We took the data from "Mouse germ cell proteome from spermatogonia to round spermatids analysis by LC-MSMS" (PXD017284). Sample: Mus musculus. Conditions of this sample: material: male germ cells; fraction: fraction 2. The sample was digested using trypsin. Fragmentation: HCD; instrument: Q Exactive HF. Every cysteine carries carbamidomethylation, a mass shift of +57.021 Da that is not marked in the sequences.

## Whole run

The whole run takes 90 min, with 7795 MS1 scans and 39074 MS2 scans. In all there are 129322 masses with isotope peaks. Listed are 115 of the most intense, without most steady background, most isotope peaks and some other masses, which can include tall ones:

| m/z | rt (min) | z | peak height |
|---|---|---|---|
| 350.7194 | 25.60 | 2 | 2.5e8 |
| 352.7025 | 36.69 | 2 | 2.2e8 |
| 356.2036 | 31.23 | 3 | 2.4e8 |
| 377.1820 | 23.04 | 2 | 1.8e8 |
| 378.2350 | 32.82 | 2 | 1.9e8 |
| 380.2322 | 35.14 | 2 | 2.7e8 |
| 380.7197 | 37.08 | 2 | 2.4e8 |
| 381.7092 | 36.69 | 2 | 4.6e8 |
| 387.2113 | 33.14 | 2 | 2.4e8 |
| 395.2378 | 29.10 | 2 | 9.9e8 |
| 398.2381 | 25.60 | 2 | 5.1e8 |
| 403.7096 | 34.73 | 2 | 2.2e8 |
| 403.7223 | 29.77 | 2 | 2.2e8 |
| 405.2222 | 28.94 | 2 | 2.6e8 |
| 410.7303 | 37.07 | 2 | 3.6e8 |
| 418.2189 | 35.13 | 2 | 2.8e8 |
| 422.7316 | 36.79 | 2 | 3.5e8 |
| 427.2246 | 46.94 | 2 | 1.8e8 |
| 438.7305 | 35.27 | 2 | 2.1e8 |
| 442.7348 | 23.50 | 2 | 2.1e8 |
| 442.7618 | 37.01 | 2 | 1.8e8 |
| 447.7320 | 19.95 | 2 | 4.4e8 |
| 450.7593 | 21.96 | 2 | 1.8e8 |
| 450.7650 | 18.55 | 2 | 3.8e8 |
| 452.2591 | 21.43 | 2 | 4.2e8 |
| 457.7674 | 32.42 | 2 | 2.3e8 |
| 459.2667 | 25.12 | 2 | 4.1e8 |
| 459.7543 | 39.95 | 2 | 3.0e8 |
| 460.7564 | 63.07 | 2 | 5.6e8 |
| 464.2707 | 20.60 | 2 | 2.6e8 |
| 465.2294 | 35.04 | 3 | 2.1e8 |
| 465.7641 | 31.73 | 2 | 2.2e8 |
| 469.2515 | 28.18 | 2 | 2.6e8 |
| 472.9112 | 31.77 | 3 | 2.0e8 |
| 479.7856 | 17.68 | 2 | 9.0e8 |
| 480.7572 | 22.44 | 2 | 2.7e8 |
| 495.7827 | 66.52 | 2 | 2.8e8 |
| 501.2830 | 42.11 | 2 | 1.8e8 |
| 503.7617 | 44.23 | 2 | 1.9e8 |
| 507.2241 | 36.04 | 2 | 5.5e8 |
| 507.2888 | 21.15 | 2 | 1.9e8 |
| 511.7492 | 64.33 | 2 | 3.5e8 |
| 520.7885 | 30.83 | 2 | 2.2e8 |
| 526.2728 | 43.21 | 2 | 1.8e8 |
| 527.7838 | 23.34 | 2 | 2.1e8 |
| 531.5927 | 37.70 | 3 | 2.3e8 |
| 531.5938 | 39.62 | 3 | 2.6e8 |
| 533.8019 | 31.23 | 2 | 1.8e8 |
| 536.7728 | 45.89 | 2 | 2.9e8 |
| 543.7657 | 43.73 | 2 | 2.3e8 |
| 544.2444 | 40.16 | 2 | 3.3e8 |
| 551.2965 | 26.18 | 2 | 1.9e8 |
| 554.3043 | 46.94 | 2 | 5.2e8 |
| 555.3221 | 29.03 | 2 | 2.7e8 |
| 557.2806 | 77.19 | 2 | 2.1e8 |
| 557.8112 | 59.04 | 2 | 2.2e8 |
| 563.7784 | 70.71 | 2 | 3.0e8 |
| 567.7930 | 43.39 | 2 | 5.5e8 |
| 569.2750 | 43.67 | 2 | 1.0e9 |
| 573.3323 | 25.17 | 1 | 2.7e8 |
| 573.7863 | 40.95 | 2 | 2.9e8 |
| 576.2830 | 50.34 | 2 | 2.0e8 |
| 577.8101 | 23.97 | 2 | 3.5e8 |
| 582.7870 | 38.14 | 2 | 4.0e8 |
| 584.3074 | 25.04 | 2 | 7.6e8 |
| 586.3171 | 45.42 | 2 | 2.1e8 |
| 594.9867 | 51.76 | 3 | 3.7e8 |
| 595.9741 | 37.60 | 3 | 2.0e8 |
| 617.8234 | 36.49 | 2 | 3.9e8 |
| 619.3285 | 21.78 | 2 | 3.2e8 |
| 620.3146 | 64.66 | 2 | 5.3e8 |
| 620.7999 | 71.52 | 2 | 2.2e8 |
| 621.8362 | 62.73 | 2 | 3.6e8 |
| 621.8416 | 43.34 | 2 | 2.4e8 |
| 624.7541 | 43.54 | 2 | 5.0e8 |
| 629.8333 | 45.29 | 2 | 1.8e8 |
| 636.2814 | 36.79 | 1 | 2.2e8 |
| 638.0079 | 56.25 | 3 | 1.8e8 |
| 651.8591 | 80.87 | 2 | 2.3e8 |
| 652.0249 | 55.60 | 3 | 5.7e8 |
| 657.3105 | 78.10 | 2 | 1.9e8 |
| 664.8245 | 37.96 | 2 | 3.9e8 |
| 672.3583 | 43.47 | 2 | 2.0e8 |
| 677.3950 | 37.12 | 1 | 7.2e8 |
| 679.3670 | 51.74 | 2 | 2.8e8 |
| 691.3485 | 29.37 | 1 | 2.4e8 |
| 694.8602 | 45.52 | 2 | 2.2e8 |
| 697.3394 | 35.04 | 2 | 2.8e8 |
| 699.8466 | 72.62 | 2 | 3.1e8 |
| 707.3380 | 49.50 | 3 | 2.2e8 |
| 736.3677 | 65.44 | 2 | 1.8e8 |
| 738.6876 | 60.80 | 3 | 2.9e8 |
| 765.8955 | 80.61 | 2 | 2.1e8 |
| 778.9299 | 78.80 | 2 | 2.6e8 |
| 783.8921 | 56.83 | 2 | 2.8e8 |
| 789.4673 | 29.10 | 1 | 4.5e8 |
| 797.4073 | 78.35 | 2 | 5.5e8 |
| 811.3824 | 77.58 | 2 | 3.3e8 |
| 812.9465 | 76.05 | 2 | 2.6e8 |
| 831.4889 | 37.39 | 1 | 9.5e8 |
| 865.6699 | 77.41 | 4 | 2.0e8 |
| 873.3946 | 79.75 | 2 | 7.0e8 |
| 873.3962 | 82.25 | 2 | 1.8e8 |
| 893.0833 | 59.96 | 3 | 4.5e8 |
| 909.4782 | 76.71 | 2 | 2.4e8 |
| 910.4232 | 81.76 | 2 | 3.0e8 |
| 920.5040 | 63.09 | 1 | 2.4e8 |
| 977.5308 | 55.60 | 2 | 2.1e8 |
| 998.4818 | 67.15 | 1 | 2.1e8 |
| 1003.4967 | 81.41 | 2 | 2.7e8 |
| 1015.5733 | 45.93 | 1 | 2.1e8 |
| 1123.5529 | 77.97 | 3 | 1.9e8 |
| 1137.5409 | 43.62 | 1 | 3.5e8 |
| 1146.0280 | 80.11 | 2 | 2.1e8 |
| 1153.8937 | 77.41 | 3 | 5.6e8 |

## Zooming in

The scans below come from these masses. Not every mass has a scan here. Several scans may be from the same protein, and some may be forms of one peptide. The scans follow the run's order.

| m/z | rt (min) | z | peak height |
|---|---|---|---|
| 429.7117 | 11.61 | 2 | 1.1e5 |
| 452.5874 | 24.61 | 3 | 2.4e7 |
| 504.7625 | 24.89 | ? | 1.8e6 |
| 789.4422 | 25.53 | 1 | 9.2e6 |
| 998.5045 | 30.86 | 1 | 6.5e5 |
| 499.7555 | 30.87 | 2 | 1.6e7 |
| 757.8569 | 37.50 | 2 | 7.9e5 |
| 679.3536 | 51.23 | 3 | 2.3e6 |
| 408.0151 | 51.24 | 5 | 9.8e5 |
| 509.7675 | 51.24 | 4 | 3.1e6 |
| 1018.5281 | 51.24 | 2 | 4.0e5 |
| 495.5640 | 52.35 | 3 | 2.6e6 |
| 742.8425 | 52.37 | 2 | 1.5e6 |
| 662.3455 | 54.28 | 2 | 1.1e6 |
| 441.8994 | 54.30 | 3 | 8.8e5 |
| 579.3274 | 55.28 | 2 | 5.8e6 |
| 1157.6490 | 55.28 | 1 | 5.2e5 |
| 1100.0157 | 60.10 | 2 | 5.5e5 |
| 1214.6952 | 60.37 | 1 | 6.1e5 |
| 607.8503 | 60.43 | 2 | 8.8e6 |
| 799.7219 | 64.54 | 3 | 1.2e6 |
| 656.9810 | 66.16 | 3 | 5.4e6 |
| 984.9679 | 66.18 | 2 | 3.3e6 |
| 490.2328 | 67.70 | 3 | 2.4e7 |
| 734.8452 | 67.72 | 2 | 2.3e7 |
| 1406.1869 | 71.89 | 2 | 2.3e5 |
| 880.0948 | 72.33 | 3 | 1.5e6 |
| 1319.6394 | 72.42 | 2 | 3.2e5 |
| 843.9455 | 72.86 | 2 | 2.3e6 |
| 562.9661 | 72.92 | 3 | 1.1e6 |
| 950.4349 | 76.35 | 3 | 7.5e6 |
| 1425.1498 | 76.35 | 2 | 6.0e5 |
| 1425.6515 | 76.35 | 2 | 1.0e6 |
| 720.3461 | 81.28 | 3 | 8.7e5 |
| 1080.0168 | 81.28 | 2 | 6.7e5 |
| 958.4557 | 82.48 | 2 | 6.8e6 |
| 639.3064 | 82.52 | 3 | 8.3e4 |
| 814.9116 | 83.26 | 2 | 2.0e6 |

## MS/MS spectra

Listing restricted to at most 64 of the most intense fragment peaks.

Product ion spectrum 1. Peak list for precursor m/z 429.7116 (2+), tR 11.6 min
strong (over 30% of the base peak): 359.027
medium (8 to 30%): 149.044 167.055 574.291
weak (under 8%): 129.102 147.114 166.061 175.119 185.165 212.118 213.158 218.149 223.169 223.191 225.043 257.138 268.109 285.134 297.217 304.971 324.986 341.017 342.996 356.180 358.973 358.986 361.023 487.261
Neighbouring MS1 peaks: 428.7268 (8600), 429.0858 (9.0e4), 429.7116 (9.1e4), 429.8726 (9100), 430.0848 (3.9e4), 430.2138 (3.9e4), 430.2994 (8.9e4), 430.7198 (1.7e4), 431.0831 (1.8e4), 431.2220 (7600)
Identified fragments: 175.119 y(1), 487.261 y(4), 574.291 y(5), 356.180 y(6)^2, 285.134 b(2), 257.138 a(2)
Proposed sequence: FHSSPQR, 90%

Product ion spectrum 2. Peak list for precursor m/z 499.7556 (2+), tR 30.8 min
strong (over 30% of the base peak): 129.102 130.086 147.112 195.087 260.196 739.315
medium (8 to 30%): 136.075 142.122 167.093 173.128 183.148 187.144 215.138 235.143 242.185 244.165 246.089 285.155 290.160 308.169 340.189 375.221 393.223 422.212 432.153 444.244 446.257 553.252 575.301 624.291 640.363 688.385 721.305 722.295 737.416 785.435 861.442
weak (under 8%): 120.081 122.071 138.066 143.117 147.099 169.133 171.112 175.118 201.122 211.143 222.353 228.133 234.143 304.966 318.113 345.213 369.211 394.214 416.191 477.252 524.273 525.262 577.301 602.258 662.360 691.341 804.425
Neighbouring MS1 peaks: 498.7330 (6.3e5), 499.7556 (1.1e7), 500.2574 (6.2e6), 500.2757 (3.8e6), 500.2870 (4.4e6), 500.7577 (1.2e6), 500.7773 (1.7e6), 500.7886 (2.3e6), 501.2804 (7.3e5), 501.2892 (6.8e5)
Identified fragments: 147.112 y(1), 260.196 y(2), 375.221 y(3), 446.257 y(4), 577.301 y(5), 691.341 y(6), 804.425 y(7), 861.442 y(8), 195.087 b(2), 308.169 b(3), 422.212 b(4), 553.252 b(5), 624.291 b(6), 739.315 b(7), 129.102 y(1)-18, 130.086 y(1)-17, 242.185 y(2)-18, 290.160 b(3)-18, 721.305 b(7)-18, 722.295 b(7)-17, 167.093 a(2), 143.117 int. GI-28, 171.112 int. GI, 228.133 int. IN, 246.089 int. NM, 285.155 int. GIN, 318.113 int. MAD, 416.191 int. GINM, 432.153 int. NMAD
Proposed sequence: HGINMADIK, 99%
Probably mixed in: ITPLETTPK (2+, m/z 500.29): 215.138 b(2), 244.165 y(2), 345.213 y(3), 575.301 y(5), 688.385 y(6), 785.435 y(7)

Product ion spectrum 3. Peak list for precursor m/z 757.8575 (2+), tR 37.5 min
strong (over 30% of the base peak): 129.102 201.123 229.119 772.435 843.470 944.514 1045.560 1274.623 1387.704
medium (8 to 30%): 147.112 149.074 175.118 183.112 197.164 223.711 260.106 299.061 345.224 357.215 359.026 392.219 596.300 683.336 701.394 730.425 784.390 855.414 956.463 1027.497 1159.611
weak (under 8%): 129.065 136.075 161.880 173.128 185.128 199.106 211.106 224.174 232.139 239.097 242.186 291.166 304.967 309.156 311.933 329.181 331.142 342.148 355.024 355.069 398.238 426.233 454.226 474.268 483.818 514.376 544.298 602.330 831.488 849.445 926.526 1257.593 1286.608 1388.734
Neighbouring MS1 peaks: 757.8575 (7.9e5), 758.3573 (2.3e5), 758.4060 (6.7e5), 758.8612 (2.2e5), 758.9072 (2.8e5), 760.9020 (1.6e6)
Identified fragments: 147.112 y(1), 291.166 y(3), 392.219 y(4), 596.300 y(6), 683.336 y(7), 784.390 y(8), 855.414 y(9), 956.463 y(10), 1027.497 y(11), 1286.608 y(13), 229.119 b(2), 129.102 y(1)-18, 211.106 b(2)-18, 342.148 b(3)-18, 201.123 a(2), 331.142 int. MQA
Proposed sequence: EVMQATATSGFTSGK, 99%

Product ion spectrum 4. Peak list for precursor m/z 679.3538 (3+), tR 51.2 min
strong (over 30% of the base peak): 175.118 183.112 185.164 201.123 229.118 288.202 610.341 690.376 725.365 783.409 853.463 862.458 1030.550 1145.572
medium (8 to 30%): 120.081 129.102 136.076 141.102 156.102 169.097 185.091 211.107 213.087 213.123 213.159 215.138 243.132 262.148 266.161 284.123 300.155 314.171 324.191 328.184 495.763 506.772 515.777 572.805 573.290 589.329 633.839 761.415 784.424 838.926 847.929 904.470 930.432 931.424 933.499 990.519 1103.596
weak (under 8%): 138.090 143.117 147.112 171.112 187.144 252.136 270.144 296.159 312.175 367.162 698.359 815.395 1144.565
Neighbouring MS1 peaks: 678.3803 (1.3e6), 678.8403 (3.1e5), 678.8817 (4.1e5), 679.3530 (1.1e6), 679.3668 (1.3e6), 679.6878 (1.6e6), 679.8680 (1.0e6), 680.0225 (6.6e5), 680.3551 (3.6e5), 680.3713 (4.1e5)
Identified fragments: 175.118 y(1), 312.175 y(2), 610.341 y(5), 725.365 y(6), 853.463 y(7), 990.519 y(8), 495.763 y(8)^2, 1103.596 y(9), 633.839 y(10)^2, 698.359 y(11)^2, 783.409 y(13)^2, 847.929 y(14)^2, 904.470 y(15)^2, 229.118 b(2), 838.926 y(14)-18^2, 211.107 b(2)-18, 324.191 b(3)-18, 201.123 a(2), 300.155 int. LEG, 136.076 imm(Y)
Proposed sequence: EVLEGLEYLHKN[Deamidated]GQIHR, 99%

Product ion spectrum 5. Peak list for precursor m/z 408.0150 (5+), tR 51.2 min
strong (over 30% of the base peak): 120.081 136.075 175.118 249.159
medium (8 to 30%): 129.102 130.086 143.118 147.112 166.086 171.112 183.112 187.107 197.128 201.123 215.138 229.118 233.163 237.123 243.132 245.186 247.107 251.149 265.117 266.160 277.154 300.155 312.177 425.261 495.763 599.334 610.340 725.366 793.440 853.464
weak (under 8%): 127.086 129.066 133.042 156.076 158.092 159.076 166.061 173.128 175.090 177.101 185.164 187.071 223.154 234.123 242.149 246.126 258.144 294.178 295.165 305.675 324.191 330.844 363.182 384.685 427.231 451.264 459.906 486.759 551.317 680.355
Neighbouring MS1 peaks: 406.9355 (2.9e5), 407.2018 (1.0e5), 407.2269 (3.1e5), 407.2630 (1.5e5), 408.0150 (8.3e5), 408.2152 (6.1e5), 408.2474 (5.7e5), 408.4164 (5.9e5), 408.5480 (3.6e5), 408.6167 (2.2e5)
Same neutral mass as scan 4, at another charge and at about the same time. Shared peaks include scan 4's b(2), y(1), y(2), y(5), y(6), y(7) and y(8)^2.
Identified fragments: 175.118 y(1), 312.177 y(2), 425.261 y(3), 610.340 y(5), 305.675 y(5)^2, 725.366 y(6), 363.182 y(6)^2, 853.464 y(7), 427.231 y(7)^2, 495.763 y(8)^2, 330.844 y(8)^3, 229.118 b(2), 158.092 y(1)-17, 324.191 b(3)-18, 201.123 a(2), 300.155 int. LEG, 136.075 imm(Y)
Proposed sequence: EVLEGLEYLHKN[Deamidated]GQIHR, 99%

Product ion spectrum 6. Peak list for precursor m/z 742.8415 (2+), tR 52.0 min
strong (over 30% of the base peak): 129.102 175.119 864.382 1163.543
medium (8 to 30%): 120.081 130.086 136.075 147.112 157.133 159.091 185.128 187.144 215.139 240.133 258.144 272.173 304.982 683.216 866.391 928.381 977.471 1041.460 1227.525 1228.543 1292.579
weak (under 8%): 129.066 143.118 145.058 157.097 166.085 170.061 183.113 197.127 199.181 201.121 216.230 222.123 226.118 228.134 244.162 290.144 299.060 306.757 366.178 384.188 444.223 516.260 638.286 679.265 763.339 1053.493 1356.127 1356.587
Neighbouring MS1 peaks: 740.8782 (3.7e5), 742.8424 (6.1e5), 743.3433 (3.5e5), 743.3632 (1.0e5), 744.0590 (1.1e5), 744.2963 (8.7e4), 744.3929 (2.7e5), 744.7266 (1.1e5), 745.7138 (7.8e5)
Identified fragments: 175.119 y(1), 290.144 y(2), 928.381 y(7), 1041.460 y(8), 1356.587 y(10), 258.144 b(2), 444.223 b(3), 763.339 y(6)-64, 864.382 y(7)-64, 977.471 y(8)-64, 1163.543 y(9)-64, 1292.579 y(10)-64, 240.133 b(2)-18, 120.081 imm(F), 159.091 imm(W)
Proposed sequence: KEWLTNFM[Oxidation]EDR, 99%

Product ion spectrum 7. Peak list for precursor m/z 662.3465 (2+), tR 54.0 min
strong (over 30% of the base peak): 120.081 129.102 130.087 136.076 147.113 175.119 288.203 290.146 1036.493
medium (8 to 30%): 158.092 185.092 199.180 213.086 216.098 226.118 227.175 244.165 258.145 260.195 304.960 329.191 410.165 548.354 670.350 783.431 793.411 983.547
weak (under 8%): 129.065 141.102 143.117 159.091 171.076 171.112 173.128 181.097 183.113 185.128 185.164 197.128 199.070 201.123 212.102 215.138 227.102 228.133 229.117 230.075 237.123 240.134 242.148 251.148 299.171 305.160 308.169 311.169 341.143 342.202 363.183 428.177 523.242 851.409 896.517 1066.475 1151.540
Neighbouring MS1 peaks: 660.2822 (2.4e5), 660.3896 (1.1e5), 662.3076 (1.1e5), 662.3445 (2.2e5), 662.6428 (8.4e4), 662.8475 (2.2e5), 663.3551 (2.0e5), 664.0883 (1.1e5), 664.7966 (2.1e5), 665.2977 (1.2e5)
Identified fragments: 147.113 y(1), 363.183 y(3), 670.350 y(6), 783.431 y(7), 896.517 y(8), 983.547 y(9), 213.086 b(2), 341.143 b(3), 428.177 b(4), 129.102 y(1)-18, 130.087 y(1)-17, 258.145 y(2)-18, 410.165 b(4)-18, 523.242 b(5)-18, 185.092 a(2), 308.169 int. LGH
Proposed sequence: DPQSILGHLSEK, 99%

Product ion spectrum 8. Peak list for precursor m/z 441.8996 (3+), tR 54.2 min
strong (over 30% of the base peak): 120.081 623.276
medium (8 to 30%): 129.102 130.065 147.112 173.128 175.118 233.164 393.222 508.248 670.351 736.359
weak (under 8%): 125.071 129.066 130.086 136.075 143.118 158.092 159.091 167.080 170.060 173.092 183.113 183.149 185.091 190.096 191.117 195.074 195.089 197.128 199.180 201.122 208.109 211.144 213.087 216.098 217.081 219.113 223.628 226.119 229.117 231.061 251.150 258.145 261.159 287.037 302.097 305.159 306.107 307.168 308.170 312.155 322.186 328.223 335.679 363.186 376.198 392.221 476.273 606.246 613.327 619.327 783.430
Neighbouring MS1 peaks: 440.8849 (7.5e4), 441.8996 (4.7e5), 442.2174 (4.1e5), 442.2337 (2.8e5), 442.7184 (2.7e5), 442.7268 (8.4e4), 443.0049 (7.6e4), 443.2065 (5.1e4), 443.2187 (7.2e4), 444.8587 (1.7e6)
Same neutral mass as scan 7, in a different charge state and at about the same time. Recurring here: scan 7's b(2), y(1), y(3), y(6) and y(7).
Identified fragments: 147.112 y(1), 363.186 y(3), 476.273 y(4), 613.327 y(5), 307.168 y(5)^2, 670.351 y(6), 335.679 y(6)^2, 783.430 y(7), 392.221 y(7)^2, 213.087 b(2), 129.102 y(1)-18, 130.086 y(1)-17, 258.145 y(2)-18, 173.092 y(3)-18^2, 195.074 b(2)-18, 185.091 a(2)
Proposed sequence: DPQSILGHLSEK, 99%

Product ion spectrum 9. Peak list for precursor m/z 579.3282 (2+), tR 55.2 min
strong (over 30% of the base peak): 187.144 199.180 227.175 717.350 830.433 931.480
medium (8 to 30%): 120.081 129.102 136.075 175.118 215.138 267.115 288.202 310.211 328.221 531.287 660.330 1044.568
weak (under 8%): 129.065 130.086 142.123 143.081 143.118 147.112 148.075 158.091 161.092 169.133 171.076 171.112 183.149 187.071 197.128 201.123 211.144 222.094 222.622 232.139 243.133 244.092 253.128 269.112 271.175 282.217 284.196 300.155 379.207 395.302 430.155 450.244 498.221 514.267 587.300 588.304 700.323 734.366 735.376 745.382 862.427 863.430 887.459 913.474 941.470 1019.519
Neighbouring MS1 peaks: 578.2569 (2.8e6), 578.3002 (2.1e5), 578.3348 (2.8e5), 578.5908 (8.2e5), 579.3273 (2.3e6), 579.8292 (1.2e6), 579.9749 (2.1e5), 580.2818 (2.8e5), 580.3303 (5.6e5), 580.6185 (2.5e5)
Identified fragments: 175.118 y(1), 288.202 y(2), 531.287 y(4), 660.330 y(5), 717.350 y(6), 830.433 y(7), 931.480 y(8), 1044.568 y(9), 227.175 b(2), 328.221 b(3), 158.091 y(1)-17, 271.175 y(2)-17, 700.323 y(6)-17, 913.474 y(8)-18, 310.211 b(3)-18, 199.180 a(2), 143.118 int. IG-28, 171.112 int. IG, 187.071 int. GE, 187.144 int. LT-28, 197.128 int. LT-18, 215.138 int. LT, 243.133 int. EL, 244.092 int. EN, 300.155 int. IGE, 430.155 int. GENE
Proposed sequence: LLTIGENELR, 99%

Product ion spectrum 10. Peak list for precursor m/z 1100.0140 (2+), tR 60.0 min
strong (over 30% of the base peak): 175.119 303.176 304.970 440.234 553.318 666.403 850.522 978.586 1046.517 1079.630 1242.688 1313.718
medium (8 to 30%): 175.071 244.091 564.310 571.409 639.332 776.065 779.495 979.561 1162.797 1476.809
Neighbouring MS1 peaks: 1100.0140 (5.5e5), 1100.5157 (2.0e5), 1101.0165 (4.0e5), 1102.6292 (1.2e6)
Identified fragments: 175.119 y(1), 303.176 y(2), 440.234 y(3), 553.318 y(4), 666.403 y(5), 779.495 y(6), 850.522 y(7), 978.586 y(8), 1079.630 y(9), 1242.688 y(10), 1313.718 y(11), 1476.809 y(12), 175.071 b(2), 244.091 b(3)-18
Proposed sequence: SSSSGSDDYAYTQALLLHQR, 99%

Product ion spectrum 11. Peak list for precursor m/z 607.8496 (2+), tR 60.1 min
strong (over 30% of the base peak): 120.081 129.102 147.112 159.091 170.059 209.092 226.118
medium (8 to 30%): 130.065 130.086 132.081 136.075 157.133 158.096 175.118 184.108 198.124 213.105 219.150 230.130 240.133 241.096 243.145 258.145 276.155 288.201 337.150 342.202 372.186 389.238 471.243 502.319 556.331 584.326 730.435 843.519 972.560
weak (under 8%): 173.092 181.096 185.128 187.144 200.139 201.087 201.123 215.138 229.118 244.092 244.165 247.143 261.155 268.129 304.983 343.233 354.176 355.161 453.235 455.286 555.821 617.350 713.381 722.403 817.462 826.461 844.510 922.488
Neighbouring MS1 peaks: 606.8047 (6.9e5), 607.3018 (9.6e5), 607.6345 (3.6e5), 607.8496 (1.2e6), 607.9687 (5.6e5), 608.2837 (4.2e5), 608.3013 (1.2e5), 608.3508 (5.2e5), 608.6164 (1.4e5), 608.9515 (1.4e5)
Identified fragments: 147.112 y(1), 276.155 y(2), 389.238 y(3), 502.319 y(4), 617.350 y(5), 730.435 y(6), 843.519 y(7), 972.560 y(8), 243.145 b(2), 372.186 b(3), 713.381 b(6), 826.461 b(7), 129.102 y(1)-18, 130.086 y(1)-17, 258.145 y(2)-18, 226.118 b(2)-17, 354.176 b(3)-18, 355.161 b(3)-17, 342.202 int. LLD, 455.286 int. LLDL, 471.243 int. ELLD
Proposed sequence: NKELLDLIEK, 99%

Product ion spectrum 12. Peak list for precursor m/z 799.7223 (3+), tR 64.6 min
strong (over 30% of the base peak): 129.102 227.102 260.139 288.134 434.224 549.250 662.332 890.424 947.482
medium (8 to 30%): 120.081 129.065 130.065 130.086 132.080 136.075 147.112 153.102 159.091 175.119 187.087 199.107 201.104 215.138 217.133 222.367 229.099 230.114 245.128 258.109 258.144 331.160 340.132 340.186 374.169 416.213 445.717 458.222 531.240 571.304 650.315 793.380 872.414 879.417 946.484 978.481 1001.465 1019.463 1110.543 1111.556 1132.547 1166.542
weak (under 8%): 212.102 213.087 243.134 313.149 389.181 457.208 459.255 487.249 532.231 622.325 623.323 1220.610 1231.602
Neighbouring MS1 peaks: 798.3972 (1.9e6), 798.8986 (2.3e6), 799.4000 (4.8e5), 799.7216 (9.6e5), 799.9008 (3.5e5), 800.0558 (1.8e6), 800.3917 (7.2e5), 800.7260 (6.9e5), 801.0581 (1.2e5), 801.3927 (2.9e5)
Identified fragments: 147.112 y(1), 434.224 y(4), 549.250 y(5), 662.332 y(6), 793.380 y(7), 890.424 y(8), 445.717 y(8)^2, 1019.463 y(9), 1132.547 y(10), 1231.602 y(11), 288.134 b(2), 389.181 b(3), 1166.542 b(9), 129.102 y(1)-18, 130.086 y(1)-17, 258.144 y(2)-18, 416.213 y(4)-18, 531.240 y(5)-18, 532.231 y(5)-17, 872.414 y(8)-18, 1001.465 y(9)-18, 260.139 a(2), 199.107 int. EP-28, 201.104 int. PM-28, 212.102 int. TQ-18, 215.138 int. LE-28, 227.102 int. EP, 229.099 int. PM, 230.114 int. TQ, 243.134 int. LE, 258.109 int. EQ, 313.149 int. TQT-18, 331.160 int. TQT, 340.186 int. LEP, 457.208 int. PMLN[Deamidated], 136.075 imm(Y), 159.091 imm(W)
Proposed sequence: TWTQTYKEQVLEPMLN[Deamidated]GTEK, 99%

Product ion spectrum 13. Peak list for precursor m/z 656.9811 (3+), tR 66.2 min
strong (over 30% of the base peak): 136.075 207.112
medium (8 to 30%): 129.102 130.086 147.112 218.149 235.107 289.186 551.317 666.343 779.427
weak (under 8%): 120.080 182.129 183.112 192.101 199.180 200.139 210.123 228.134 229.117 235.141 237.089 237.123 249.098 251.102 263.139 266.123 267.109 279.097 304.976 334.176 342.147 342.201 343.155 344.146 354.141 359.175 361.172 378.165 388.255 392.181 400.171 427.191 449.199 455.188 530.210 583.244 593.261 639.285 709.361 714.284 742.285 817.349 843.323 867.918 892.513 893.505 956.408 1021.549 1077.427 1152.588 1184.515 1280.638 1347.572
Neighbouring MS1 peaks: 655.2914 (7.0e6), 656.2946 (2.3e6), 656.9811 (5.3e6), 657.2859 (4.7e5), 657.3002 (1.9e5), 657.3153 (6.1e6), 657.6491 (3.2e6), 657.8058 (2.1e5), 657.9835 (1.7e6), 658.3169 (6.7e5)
Identified fragments: 147.112 y(1), 218.149 y(2), 289.186 y(3), 388.255 y(4), 551.317 y(5), 666.343 y(6), 779.427 y(7), 892.513 y(8), 1021.549 y(9), 1152.588 y(10), 709.361 y(12)^2, 867.918 y(15)^2, 235.107 b(2), 817.349 b(7), 1077.427 b(9), 129.102 y(1)-18, 130.086 y(1)-17, 200.139 y(2)-18, 400.171 b(7)-18^2, 530.210 b(9)-18^2, 207.112 a(2), 229.117 int. LD, 235.141 int. YV-28, 249.098 int. EH-18, 251.102 int. DY-28, 263.139 int. YV, 266.123 int. HQ, 267.109 int. EH, 279.097 int. DY, 334.176 int. YVA, 342.201 int. LLD, 354.141 int. SEH, 378.165 int. DYV, 392.181 int. LDY, 449.199 int. DYVA, 455.188 int. TSEH, 136.075 imm(Y)
Proposed sequence: AYTSEHQMELLDYVAAK, 99%

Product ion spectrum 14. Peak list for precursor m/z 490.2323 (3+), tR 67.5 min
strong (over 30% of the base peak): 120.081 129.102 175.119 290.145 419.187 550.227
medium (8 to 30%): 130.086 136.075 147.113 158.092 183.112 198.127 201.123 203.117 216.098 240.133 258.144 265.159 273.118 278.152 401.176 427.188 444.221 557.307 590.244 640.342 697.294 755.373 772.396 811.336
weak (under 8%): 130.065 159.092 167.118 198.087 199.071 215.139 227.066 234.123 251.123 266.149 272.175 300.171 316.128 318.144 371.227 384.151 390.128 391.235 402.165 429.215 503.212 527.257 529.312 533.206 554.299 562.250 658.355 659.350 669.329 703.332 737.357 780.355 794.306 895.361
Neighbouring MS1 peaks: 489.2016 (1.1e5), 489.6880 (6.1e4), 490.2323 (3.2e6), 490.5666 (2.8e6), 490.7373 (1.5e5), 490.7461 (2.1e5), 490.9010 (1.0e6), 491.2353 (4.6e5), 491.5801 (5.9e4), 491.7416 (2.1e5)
Compared with scan 6, this peptide measures about 15.99 Da lighter. The peaks in common include that scan's b(2), b(3), y(1) and y(2).
Identified fragments: 175.119 y(1), 290.145 y(2), 419.187 y(3), 550.227 y(4), 697.294 y(5), 811.336 y(6), 258.144 b(2), 444.221 b(3), 557.307 b(4), 658.355 b(5), 772.396 b(6), 158.092 y(1)-17, 273.118 y(2)-17, 401.176 y(3)-18, 402.165 y(3)-17, 533.206 y(4)-17, 794.306 y(6)-17, 895.361 y(7)-17, 240.133 b(2)-18, 640.342 b(5)-18, 755.373 b(6)-17, 529.312 a(4), 198.087 int. TN-18, 215.139 int. LT, 216.098 int. TN, 272.175 int. WL-28, 300.171 int. WL, 316.128 int. EW, 429.215 int. EWL, 120.081 imm(F), 159.092 imm(W)
Proposed sequence: KEWLTNFMEDR, 99%

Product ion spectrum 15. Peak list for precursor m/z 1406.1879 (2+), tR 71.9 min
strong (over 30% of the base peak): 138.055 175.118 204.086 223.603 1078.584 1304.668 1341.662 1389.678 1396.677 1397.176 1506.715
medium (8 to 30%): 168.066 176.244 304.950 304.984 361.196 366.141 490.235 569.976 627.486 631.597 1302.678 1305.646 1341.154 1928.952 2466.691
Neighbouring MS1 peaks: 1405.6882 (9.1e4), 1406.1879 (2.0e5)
Identified fragments: 175.118 y(1), 361.196 y(2), 490.235 y(3), 1506.715 y(13), 1928.952 y(17), 1341.154 y(24)^2, 1304.668 b(12), 1396.677 p-18^2, 1397.176 p-17^2, 1341.662 y(24)^2+i
Proposed sequence: EPNAQVSRPIPDIGGGYIPTEEEWR via the M+1 peak, 90%

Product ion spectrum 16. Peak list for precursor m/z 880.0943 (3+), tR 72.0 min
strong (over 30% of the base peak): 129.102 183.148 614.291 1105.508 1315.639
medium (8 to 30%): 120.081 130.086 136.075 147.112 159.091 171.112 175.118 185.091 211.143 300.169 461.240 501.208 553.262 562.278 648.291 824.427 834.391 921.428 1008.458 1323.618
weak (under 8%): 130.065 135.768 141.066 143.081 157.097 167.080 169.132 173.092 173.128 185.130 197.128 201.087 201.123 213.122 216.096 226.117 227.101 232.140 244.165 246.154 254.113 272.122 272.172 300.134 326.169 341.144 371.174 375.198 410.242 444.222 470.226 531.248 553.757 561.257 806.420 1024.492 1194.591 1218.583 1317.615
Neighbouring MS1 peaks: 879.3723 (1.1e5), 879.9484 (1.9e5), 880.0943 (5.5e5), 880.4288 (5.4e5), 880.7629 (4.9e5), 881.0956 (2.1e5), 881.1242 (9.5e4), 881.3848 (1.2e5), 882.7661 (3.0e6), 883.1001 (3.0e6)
Identified fragments: 175.118 y(1), 246.154 y(2), 375.198 y(3), 561.257 y(5), 648.291 y(6), 834.391 y(8), 921.428 y(9), 1008.458 y(10), 1105.508 y(11), 553.262 y(11)^2, 1218.583 y(12), 1315.639 y(13), 201.087 b(2), 501.208 b(4), 614.291 b(5), 824.427 b(7), 461.240 b(8)^2, 562.278 b(10)^2, 1194.591 b(11), 1323.618 b(12), 806.420 b(7)-18, 173.092 a(2), 143.081 int. AA, 157.097 int. PS-28, 167.080 int. PS-18, 183.148 int. LP-28, 185.091 int. PS, 211.143 int. LP, 227.101 int. EP, 254.113 int. AAE-18, 272.122 int. AAE, 300.134 int. PMA, 371.174 int. PMAA, 136.075 imm(Y)
Proposed sequence: EAYHLPLPMAAEPLPSSSVSGEEAR, 99%

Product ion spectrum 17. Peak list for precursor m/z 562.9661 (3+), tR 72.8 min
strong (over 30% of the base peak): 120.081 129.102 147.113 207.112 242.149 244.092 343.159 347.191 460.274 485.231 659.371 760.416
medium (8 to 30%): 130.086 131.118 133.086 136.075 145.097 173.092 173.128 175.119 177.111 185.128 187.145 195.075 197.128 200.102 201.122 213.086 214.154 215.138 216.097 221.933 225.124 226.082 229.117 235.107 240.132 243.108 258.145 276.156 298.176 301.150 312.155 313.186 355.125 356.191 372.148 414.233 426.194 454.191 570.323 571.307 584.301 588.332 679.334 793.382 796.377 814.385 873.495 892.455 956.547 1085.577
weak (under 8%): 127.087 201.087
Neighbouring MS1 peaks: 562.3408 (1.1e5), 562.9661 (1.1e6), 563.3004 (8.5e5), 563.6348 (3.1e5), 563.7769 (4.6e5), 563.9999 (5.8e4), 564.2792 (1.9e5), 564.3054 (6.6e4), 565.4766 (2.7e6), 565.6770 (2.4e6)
Identified fragments: 147.113 y(1), 276.156 y(2), 347.191 y(3), 460.274 y(4), 588.332 y(5), 659.371 y(6), 760.416 y(7), 873.495 y(8), 242.149 b(2), 356.191 b(3), 485.231 b(4), 584.301 b(5), 814.385 b(7), 129.102 y(1)-18, 130.086 y(1)-17, 258.145 y(2)-18, 570.323 y(5)-18, 571.307 y(5)-17, 1085.577 y(10)-18, 225.124 b(2)-17, 796.377 b(7)-18, 214.154 a(2), 145.097 int. TA-28, 173.092 int. TA, 185.128 int. LA, 187.145 int. TL-28, 197.128 int. TL-18, 200.102 int. AQ, 201.087 int. AE, 201.122 int. EV-28, 215.138 int. TL, 216.097 int. NE-28, 226.082 int. NE-18, 229.117 int. EV, 243.108 int. QN, 244.092 int. NE, 301.150 int. TAQ, 313.186 int. AQL, 343.159 int. NEV, 372.148 int. QNE, 414.233 int. LTAQ
Proposed sequence: LQNEVETLTAQLAEK, 99%

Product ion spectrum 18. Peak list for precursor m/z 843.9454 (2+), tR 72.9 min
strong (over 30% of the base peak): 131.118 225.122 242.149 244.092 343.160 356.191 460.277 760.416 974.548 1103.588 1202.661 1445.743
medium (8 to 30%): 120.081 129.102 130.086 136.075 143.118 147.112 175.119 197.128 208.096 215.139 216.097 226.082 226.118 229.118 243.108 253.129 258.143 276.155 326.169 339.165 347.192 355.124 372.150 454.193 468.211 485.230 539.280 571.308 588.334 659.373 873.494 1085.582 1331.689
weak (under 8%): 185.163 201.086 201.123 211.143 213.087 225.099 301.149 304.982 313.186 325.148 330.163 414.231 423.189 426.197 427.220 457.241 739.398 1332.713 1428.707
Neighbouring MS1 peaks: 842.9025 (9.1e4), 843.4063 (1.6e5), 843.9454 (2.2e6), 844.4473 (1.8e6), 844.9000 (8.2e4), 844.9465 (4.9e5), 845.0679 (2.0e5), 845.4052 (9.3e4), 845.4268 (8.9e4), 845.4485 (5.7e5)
Same neutral mass as scan 17, in a different charge state and at about the same time. Recurring here: scan 17's y(1), y(2), y(3), y(4), y(5), y(6), y(7) and y(8).
Identified fragments: 147.112 y(1), 276.155 y(2), 347.192 y(3), 460.277 y(4), 588.334 y(5), 659.373 y(6), 760.416 y(7), 873.494 y(8), 974.548 y(9), 1103.588 y(10), 1202.661 y(11), 1331.689 y(12), 1445.743 y(13), 242.149 b(2), 356.191 b(3), 485.230 b(4), 129.102 y(1)-18, 130.086 y(1)-17, 258.143 y(2)-18, 330.163 y(3)-17, 571.308 y(5)-17, 1085.582 y(10)-18, 1428.707 y(13)-17, 225.122 b(2)-17, 339.165 b(3)-17, 468.211 b(4)-17, 457.241 a(4), 197.128 int. TL-18, 201.086 int. AE, 201.123 int. EV-28, 215.139 int. TL, 216.097 int. NE-28, 226.082 int. NE-18, 229.118 int. EV, 243.108 int. QN, 244.092 int. NE, 301.149 int. TAQ, 313.186 int. AQL, 325.148 int. NEV-18, 343.160 int. NEV, 372.150 int. QNE, 414.231 int. LTAQ
Proposed sequence: LQNEVETLTAQLAEK, 99%

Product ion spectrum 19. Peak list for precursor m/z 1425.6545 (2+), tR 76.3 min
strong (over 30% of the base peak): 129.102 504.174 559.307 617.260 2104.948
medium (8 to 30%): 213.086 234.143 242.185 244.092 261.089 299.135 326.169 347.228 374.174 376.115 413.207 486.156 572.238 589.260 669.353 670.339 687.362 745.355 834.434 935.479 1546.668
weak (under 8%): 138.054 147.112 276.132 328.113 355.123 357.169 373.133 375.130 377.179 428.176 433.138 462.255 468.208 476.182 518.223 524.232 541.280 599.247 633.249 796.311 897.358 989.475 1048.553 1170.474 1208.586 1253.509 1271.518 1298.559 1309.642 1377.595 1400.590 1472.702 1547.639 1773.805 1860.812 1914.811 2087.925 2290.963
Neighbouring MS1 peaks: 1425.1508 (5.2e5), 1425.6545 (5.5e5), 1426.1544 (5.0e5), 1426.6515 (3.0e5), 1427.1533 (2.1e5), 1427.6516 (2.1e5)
Identified fragments: 147.112 y(1), 234.143 y(2), 347.228 y(3), 462.255 y(4), 559.307 y(5), 687.362 y(6), 834.434 y(7), 935.479 y(8), 1048.553 y(9), 1208.586 y(10), 1309.642 y(11), 1472.702 y(12), 1773.805 y(15), 1860.812 y(16), 2104.948 y(18), 244.092 b(3), 375.130 b(4), 504.174 b(5), 617.260 b(6), 745.355 b(7), 989.475 b(9), 1377.595 b(13), 1914.811 b(17), 2290.963 b(20), 129.102 y(1)-18, 669.353 y(6)-18, 670.339 y(6)-17, 2087.925 y(18)-17, 599.247 b(6)-18, 476.182 a(5), 589.260 a(6), 213.086 int. PD, 242.185 int. LK, 261.089 int. ME, 276.132 int. FQ, 326.169 int. PDL, 374.174 int. MEL, 376.115 int. DME, 377.179 int. TFQ, 433.138 int. GDME, 518.223 int. PFSGE, 633.249 int. PFSGED
Proposed sequence: AGDMELKPFSGEDYTCITFQPDLSK via the M+1 peak, 99%

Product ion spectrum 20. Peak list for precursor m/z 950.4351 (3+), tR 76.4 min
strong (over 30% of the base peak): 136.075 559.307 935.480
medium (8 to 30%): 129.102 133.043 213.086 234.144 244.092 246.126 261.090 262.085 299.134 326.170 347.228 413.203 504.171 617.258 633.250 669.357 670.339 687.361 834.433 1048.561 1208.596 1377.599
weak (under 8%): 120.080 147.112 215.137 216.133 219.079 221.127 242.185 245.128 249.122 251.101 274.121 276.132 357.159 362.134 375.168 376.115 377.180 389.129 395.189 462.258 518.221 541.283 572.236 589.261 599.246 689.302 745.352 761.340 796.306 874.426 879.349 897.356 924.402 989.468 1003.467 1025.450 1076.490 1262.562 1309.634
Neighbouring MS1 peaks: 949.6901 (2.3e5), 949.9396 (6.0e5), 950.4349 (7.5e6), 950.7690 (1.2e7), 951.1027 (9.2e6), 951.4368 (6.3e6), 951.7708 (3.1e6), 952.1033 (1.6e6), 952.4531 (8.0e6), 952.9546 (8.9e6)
Identified fragments: 147.112 y(1), 234.144 y(2), 347.228 y(3), 462.258 y(4), 559.307 y(5), 687.361 y(6), 834.433 y(7), 935.480 y(8), 1048.561 y(9), 1208.596 y(10), 1309.634 y(11), 244.092 b(3), 504.171 b(5), 617.258 b(6), 745.352 b(7), 989.468 b(9), 1076.490 b(10), 1262.562 b(12), 1377.599 b(13), 689.302 b(13)^2, 129.102 y(1)-18, 216.133 y(2)-18, 669.357 y(6)-18, 670.339 y(6)-17, 599.246 b(6)-18, 589.261 a(6), 213.086 int. PD, 215.137 int. IT, 221.127 int. TF-28, 242.185 int. LK, 245.128 int. PF, 246.126 int. CI-28, 249.122 int. TF, 261.090 int. ME, 262.085 int. TC, 274.121 int. CI, 276.132 int. FQ, 326.170 int. PDL, 357.159 int. TCI-18, 375.168 int. TCI, 376.115 int. DME, 377.180 int. TFQ, 389.129 int. SGED, 413.203 int. PDLS, 518.221 int. PFSGE, 633.250 int. PFSGED, 120.080 imm(F), 133.043 imm(C(cam)), 136.075 imm(Y)
Proposed sequence: AGDMELKPFSGEDYTCITFQPDLSK, 99%

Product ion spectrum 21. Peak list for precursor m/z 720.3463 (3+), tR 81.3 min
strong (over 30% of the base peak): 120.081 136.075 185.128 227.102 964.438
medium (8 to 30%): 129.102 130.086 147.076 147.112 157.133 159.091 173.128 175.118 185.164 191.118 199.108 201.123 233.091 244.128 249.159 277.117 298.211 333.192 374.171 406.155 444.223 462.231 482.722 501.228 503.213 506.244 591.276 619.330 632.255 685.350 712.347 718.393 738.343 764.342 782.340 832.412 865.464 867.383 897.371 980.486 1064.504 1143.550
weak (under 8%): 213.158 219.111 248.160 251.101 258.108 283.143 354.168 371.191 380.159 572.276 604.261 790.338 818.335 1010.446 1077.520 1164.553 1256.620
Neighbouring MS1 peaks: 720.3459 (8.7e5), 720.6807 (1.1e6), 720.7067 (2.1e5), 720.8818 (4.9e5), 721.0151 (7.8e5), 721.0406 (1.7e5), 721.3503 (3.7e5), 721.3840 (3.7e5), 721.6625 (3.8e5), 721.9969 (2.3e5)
Identified fragments: 147.112 y(1), 333.192 y(2), 462.231 y(3), 591.276 y(4), 738.343 y(5), 867.383 y(6), 964.438 y(7), 482.722 y(7)^2, 1077.520 y(8), 1164.553 y(9), 244.128 b(2), 501.228 b(4), 685.350 b(6), 832.412 b(7), 129.102 y(1)-18, 130.086 y(1)-17, 444.223 y(3)-18, 227.102 b(2)-17, 1064.504 b(9)-18, 157.133 int. IA-28, 173.128 int. SL-28, 185.128 int. IA, 191.118 int. AF-28, 201.123 int. SL, 219.111 int. AF, 233.091 int. YS-18, 251.101 int. YS, 258.108 int. QE, 277.117 int. EF, 371.191 int. QEI, 374.171 int. PEF, 503.213 int. PEFE, 632.255 int. PEFEE, 818.335 int. PEFEEW, 120.081 imm(F), 136.075 imm(Y), 159.091 imm(W)
Proposed sequence: N[Deamidated]KQEIAFYSLPEFEEWK, 95%

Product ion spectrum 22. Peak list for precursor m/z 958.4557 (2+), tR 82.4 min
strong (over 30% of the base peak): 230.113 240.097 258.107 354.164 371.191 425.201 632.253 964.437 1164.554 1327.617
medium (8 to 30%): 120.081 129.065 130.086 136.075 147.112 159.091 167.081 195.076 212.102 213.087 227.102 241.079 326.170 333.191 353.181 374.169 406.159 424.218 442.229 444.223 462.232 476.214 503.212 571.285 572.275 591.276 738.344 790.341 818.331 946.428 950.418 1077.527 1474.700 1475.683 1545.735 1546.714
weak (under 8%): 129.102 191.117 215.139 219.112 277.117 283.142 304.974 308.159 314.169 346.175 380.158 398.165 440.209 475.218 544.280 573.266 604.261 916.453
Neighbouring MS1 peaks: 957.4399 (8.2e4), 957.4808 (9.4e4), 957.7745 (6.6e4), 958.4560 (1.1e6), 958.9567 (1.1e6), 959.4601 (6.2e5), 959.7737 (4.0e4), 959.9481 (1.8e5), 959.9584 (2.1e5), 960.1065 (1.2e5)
Against scan 21, the neutral mass is about 243.12 Da lighter. Recurring here: that scan's y(1), y(2), y(3), y(4), y(5), y(7), y(8) and y(9). Moved by the same mass: scan 21's b(4) to 258.107 (b(2) here), b(6) to 442.229 (b(4) here).
Identified fragments: 147.112 y(1), 333.191 y(2), 462.232 y(3), 591.276 y(4), 738.344 y(5), 964.437 y(7), 1077.527 y(8), 1164.554 y(9), 1327.617 y(10), 258.107 b(2), 371.191 b(3), 442.229 b(4), 129.102 y(1)-18, 130.086 y(1)-17, 444.223 y(3)-18, 573.266 y(4)-18, 946.428 y(7)-18, 240.097 b(2)-18, 241.079 b(2)-17, 353.181 b(3)-18, 354.164 b(3)-17, 424.218 b(4)-18, 425.201 b(4)-17, 571.285 b(5)-18, 572.275 b(5)-17, 230.113 a(2), 191.117 int. AF-28, 219.112 int. AF, 227.102 int. PE, 277.117 int. EF, 314.169 int. EIA, 374.169 int. PEF, 406.159 int. EFE, 503.212 int. PEFE, 632.253 int. PEFEE, 818.331 int. PEFEEW, 120.081 imm(F), 136.075 imm(Y), 159.091 imm(W)
Proposed sequence: QEIAFYSLPEFEEWK, 99%

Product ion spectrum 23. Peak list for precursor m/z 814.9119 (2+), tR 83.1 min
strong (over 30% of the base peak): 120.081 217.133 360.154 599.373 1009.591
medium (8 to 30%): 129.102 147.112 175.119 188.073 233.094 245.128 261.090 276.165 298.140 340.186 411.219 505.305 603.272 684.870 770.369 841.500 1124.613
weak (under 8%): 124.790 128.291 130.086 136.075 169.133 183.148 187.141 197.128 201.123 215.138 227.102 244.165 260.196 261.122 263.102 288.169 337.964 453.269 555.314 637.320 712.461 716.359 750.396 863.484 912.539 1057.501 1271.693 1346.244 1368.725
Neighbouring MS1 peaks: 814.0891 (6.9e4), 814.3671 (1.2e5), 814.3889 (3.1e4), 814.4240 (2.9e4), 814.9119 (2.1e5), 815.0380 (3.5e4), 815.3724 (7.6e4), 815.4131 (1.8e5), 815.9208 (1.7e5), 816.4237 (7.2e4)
Identified fragments: 147.112 y(1), 260.196 y(2), 599.373 y(5), 712.461 y(6), 841.500 y(7), 912.539 y(8), 1009.591 y(9), 505.305 y(9)^2, 1124.613 y(10), 1271.693 y(11), 1368.725 y(12), 684.870 y(12)^2, 261.090 b(2), 129.102 y(1)-18, 130.086 y(1)-17, 233.094 a(2), 217.133 int. PF-28, 227.102 int. EP, 245.128 int. PF, 263.102 int. FD, 298.140 int. PAE, 340.186 int. ELP, 360.154 int. PFD, 453.269 int. LPEL, 637.320 int. PAELPE, 120.081 imm(F)
Proposed sequence: MEPFDPAELPELLK, 99%

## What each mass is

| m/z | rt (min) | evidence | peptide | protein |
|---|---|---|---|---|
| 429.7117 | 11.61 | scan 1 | FHSSPQR | Prim1 |
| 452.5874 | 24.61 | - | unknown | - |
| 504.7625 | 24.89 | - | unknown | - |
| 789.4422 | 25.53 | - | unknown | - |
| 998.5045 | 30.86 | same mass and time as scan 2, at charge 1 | HGINMADIK | Dmc1 |
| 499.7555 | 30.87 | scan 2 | HGINMADIK | Dmc1 |
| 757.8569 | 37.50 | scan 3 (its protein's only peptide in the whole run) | EVMQATATSGFTSGK | a variant or close relative of Wac (rests on one peptide) |
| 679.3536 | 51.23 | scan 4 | EVLEGLEYLHKN[Deamidated]GQIHR | Oxsr1 |
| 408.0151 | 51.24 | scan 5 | EVLEGLEYLHKN[Deamidated]GQIHR | Oxsr1 |
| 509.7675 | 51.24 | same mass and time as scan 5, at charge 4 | EVLEGLEYLHKN[Deamidated]GQIHR | Oxsr1 |
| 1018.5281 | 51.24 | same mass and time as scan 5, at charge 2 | EVLEGLEYLHKN[Deamidated]GQIHR | Oxsr1 |
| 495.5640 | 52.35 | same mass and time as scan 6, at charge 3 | KEWLTNFM[Oxidation]EDR | Top2a (or a close relative) |
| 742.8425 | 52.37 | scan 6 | KEWLTNFM[Oxidation]EDR | Top2a (or a close relative) |
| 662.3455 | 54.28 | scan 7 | DPQSILGHLSEK | Kif20b |
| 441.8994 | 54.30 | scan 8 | DPQSILGHLSEK | Kif20b |
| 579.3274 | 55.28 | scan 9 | LLTIGENELR | Kif20b |
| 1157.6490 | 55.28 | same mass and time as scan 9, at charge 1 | LLTIGENELR | Kif20b |
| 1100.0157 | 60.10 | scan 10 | SSSSGSDDYAYTQALLLHQR | Tab3 |
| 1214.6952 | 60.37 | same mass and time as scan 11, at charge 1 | NKELLDLIEK | Kif20b |
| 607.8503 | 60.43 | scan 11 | NKELLDLIEK | Kif20b |
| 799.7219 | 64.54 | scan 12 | TWTQTYKEQVLEPMLN[Deamidated]GTEK | Top2a |
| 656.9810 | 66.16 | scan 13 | AYTSEHQMELLDYVAAK | Dmc1 |
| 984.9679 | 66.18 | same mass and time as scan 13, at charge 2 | AYTSEHQMELLDYVAAK | Dmc1 |
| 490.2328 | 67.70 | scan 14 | KEWLTNFMEDR | Top2a (or a close relative) |
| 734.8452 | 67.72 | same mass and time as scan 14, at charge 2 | KEWLTNFMEDR | Top2a (or a close relative) |
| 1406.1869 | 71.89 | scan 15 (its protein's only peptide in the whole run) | EPNAQVSRPIPDIGGGYIPTEEEWR via the M+1 peak | Ociad1 (rests on one peptide) |
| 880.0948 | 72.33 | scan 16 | EAYHLPLPMAAEPLPSSSVSGEEAR | Setd1a |
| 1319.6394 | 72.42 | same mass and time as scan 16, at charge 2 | EAYHLPLPMAAEPLPSSSVSGEEAR | Setd1a |
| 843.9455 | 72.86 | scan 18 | LQNEVETLTAQLAEK | Kif20b |
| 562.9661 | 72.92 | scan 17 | LQNEVETLTAQLAEK | Kif20b |
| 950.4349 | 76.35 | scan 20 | AGDMELKPFSGEDYTCITFQPDLSK | Top2a |
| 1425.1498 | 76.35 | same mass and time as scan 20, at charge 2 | AGDMELKPFSGEDYTCITFQPDLSK | Top2a |
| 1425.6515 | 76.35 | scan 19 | AGDMELKPFSGEDYTCITFQPDLSK via the M+1 peak | Top2a |
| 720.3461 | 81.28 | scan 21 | N[Deamidated]KQEIAFYSLPEFEEWK | Top2a |
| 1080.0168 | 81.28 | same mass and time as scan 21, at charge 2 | N[Deamidated]KQEIAFYSLPEFEEWK | Top2a |
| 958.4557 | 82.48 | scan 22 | QEIAFYSLPEFEEWK | Top2a |
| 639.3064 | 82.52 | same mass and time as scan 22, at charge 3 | QEIAFYSLPEFEEWK | Top2a |
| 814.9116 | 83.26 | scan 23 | MEPFDPAELPELLK | Prim1 |

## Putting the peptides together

- Scans 1 and 23: 2 peptides of DNA primase small subunit (Prim1, P20664). These scans cover residues 1-14 and 262-268 of its 417 residues.
- Scans 2 and 13: 2 peptides of Meiotic recombination protein DMC1/LIM15 homolog (Dmc1, Q61880). These scans cover residues 30-38 and 193-209 of its 340 residues.
- Scans 6, 12, 14, 19, 20, 21 and 22: 5 peptides of DNA topoisomerase 2-alpha (Top2a, Q01320). These scans cover residues 200-224, 582-598, 661-671 and 929-948 of its 1528 residues. 1 of the peptides could also come from a close relative.
- Scans 7, 8, 9, 11, 17 and 18: 4 peptides of Kinesin-like protein KIF20B (Kif20b, Q80WE4). These scans cover residues 93-104, 571-580, 843-852 and 1451-1465 of its 1774 residues.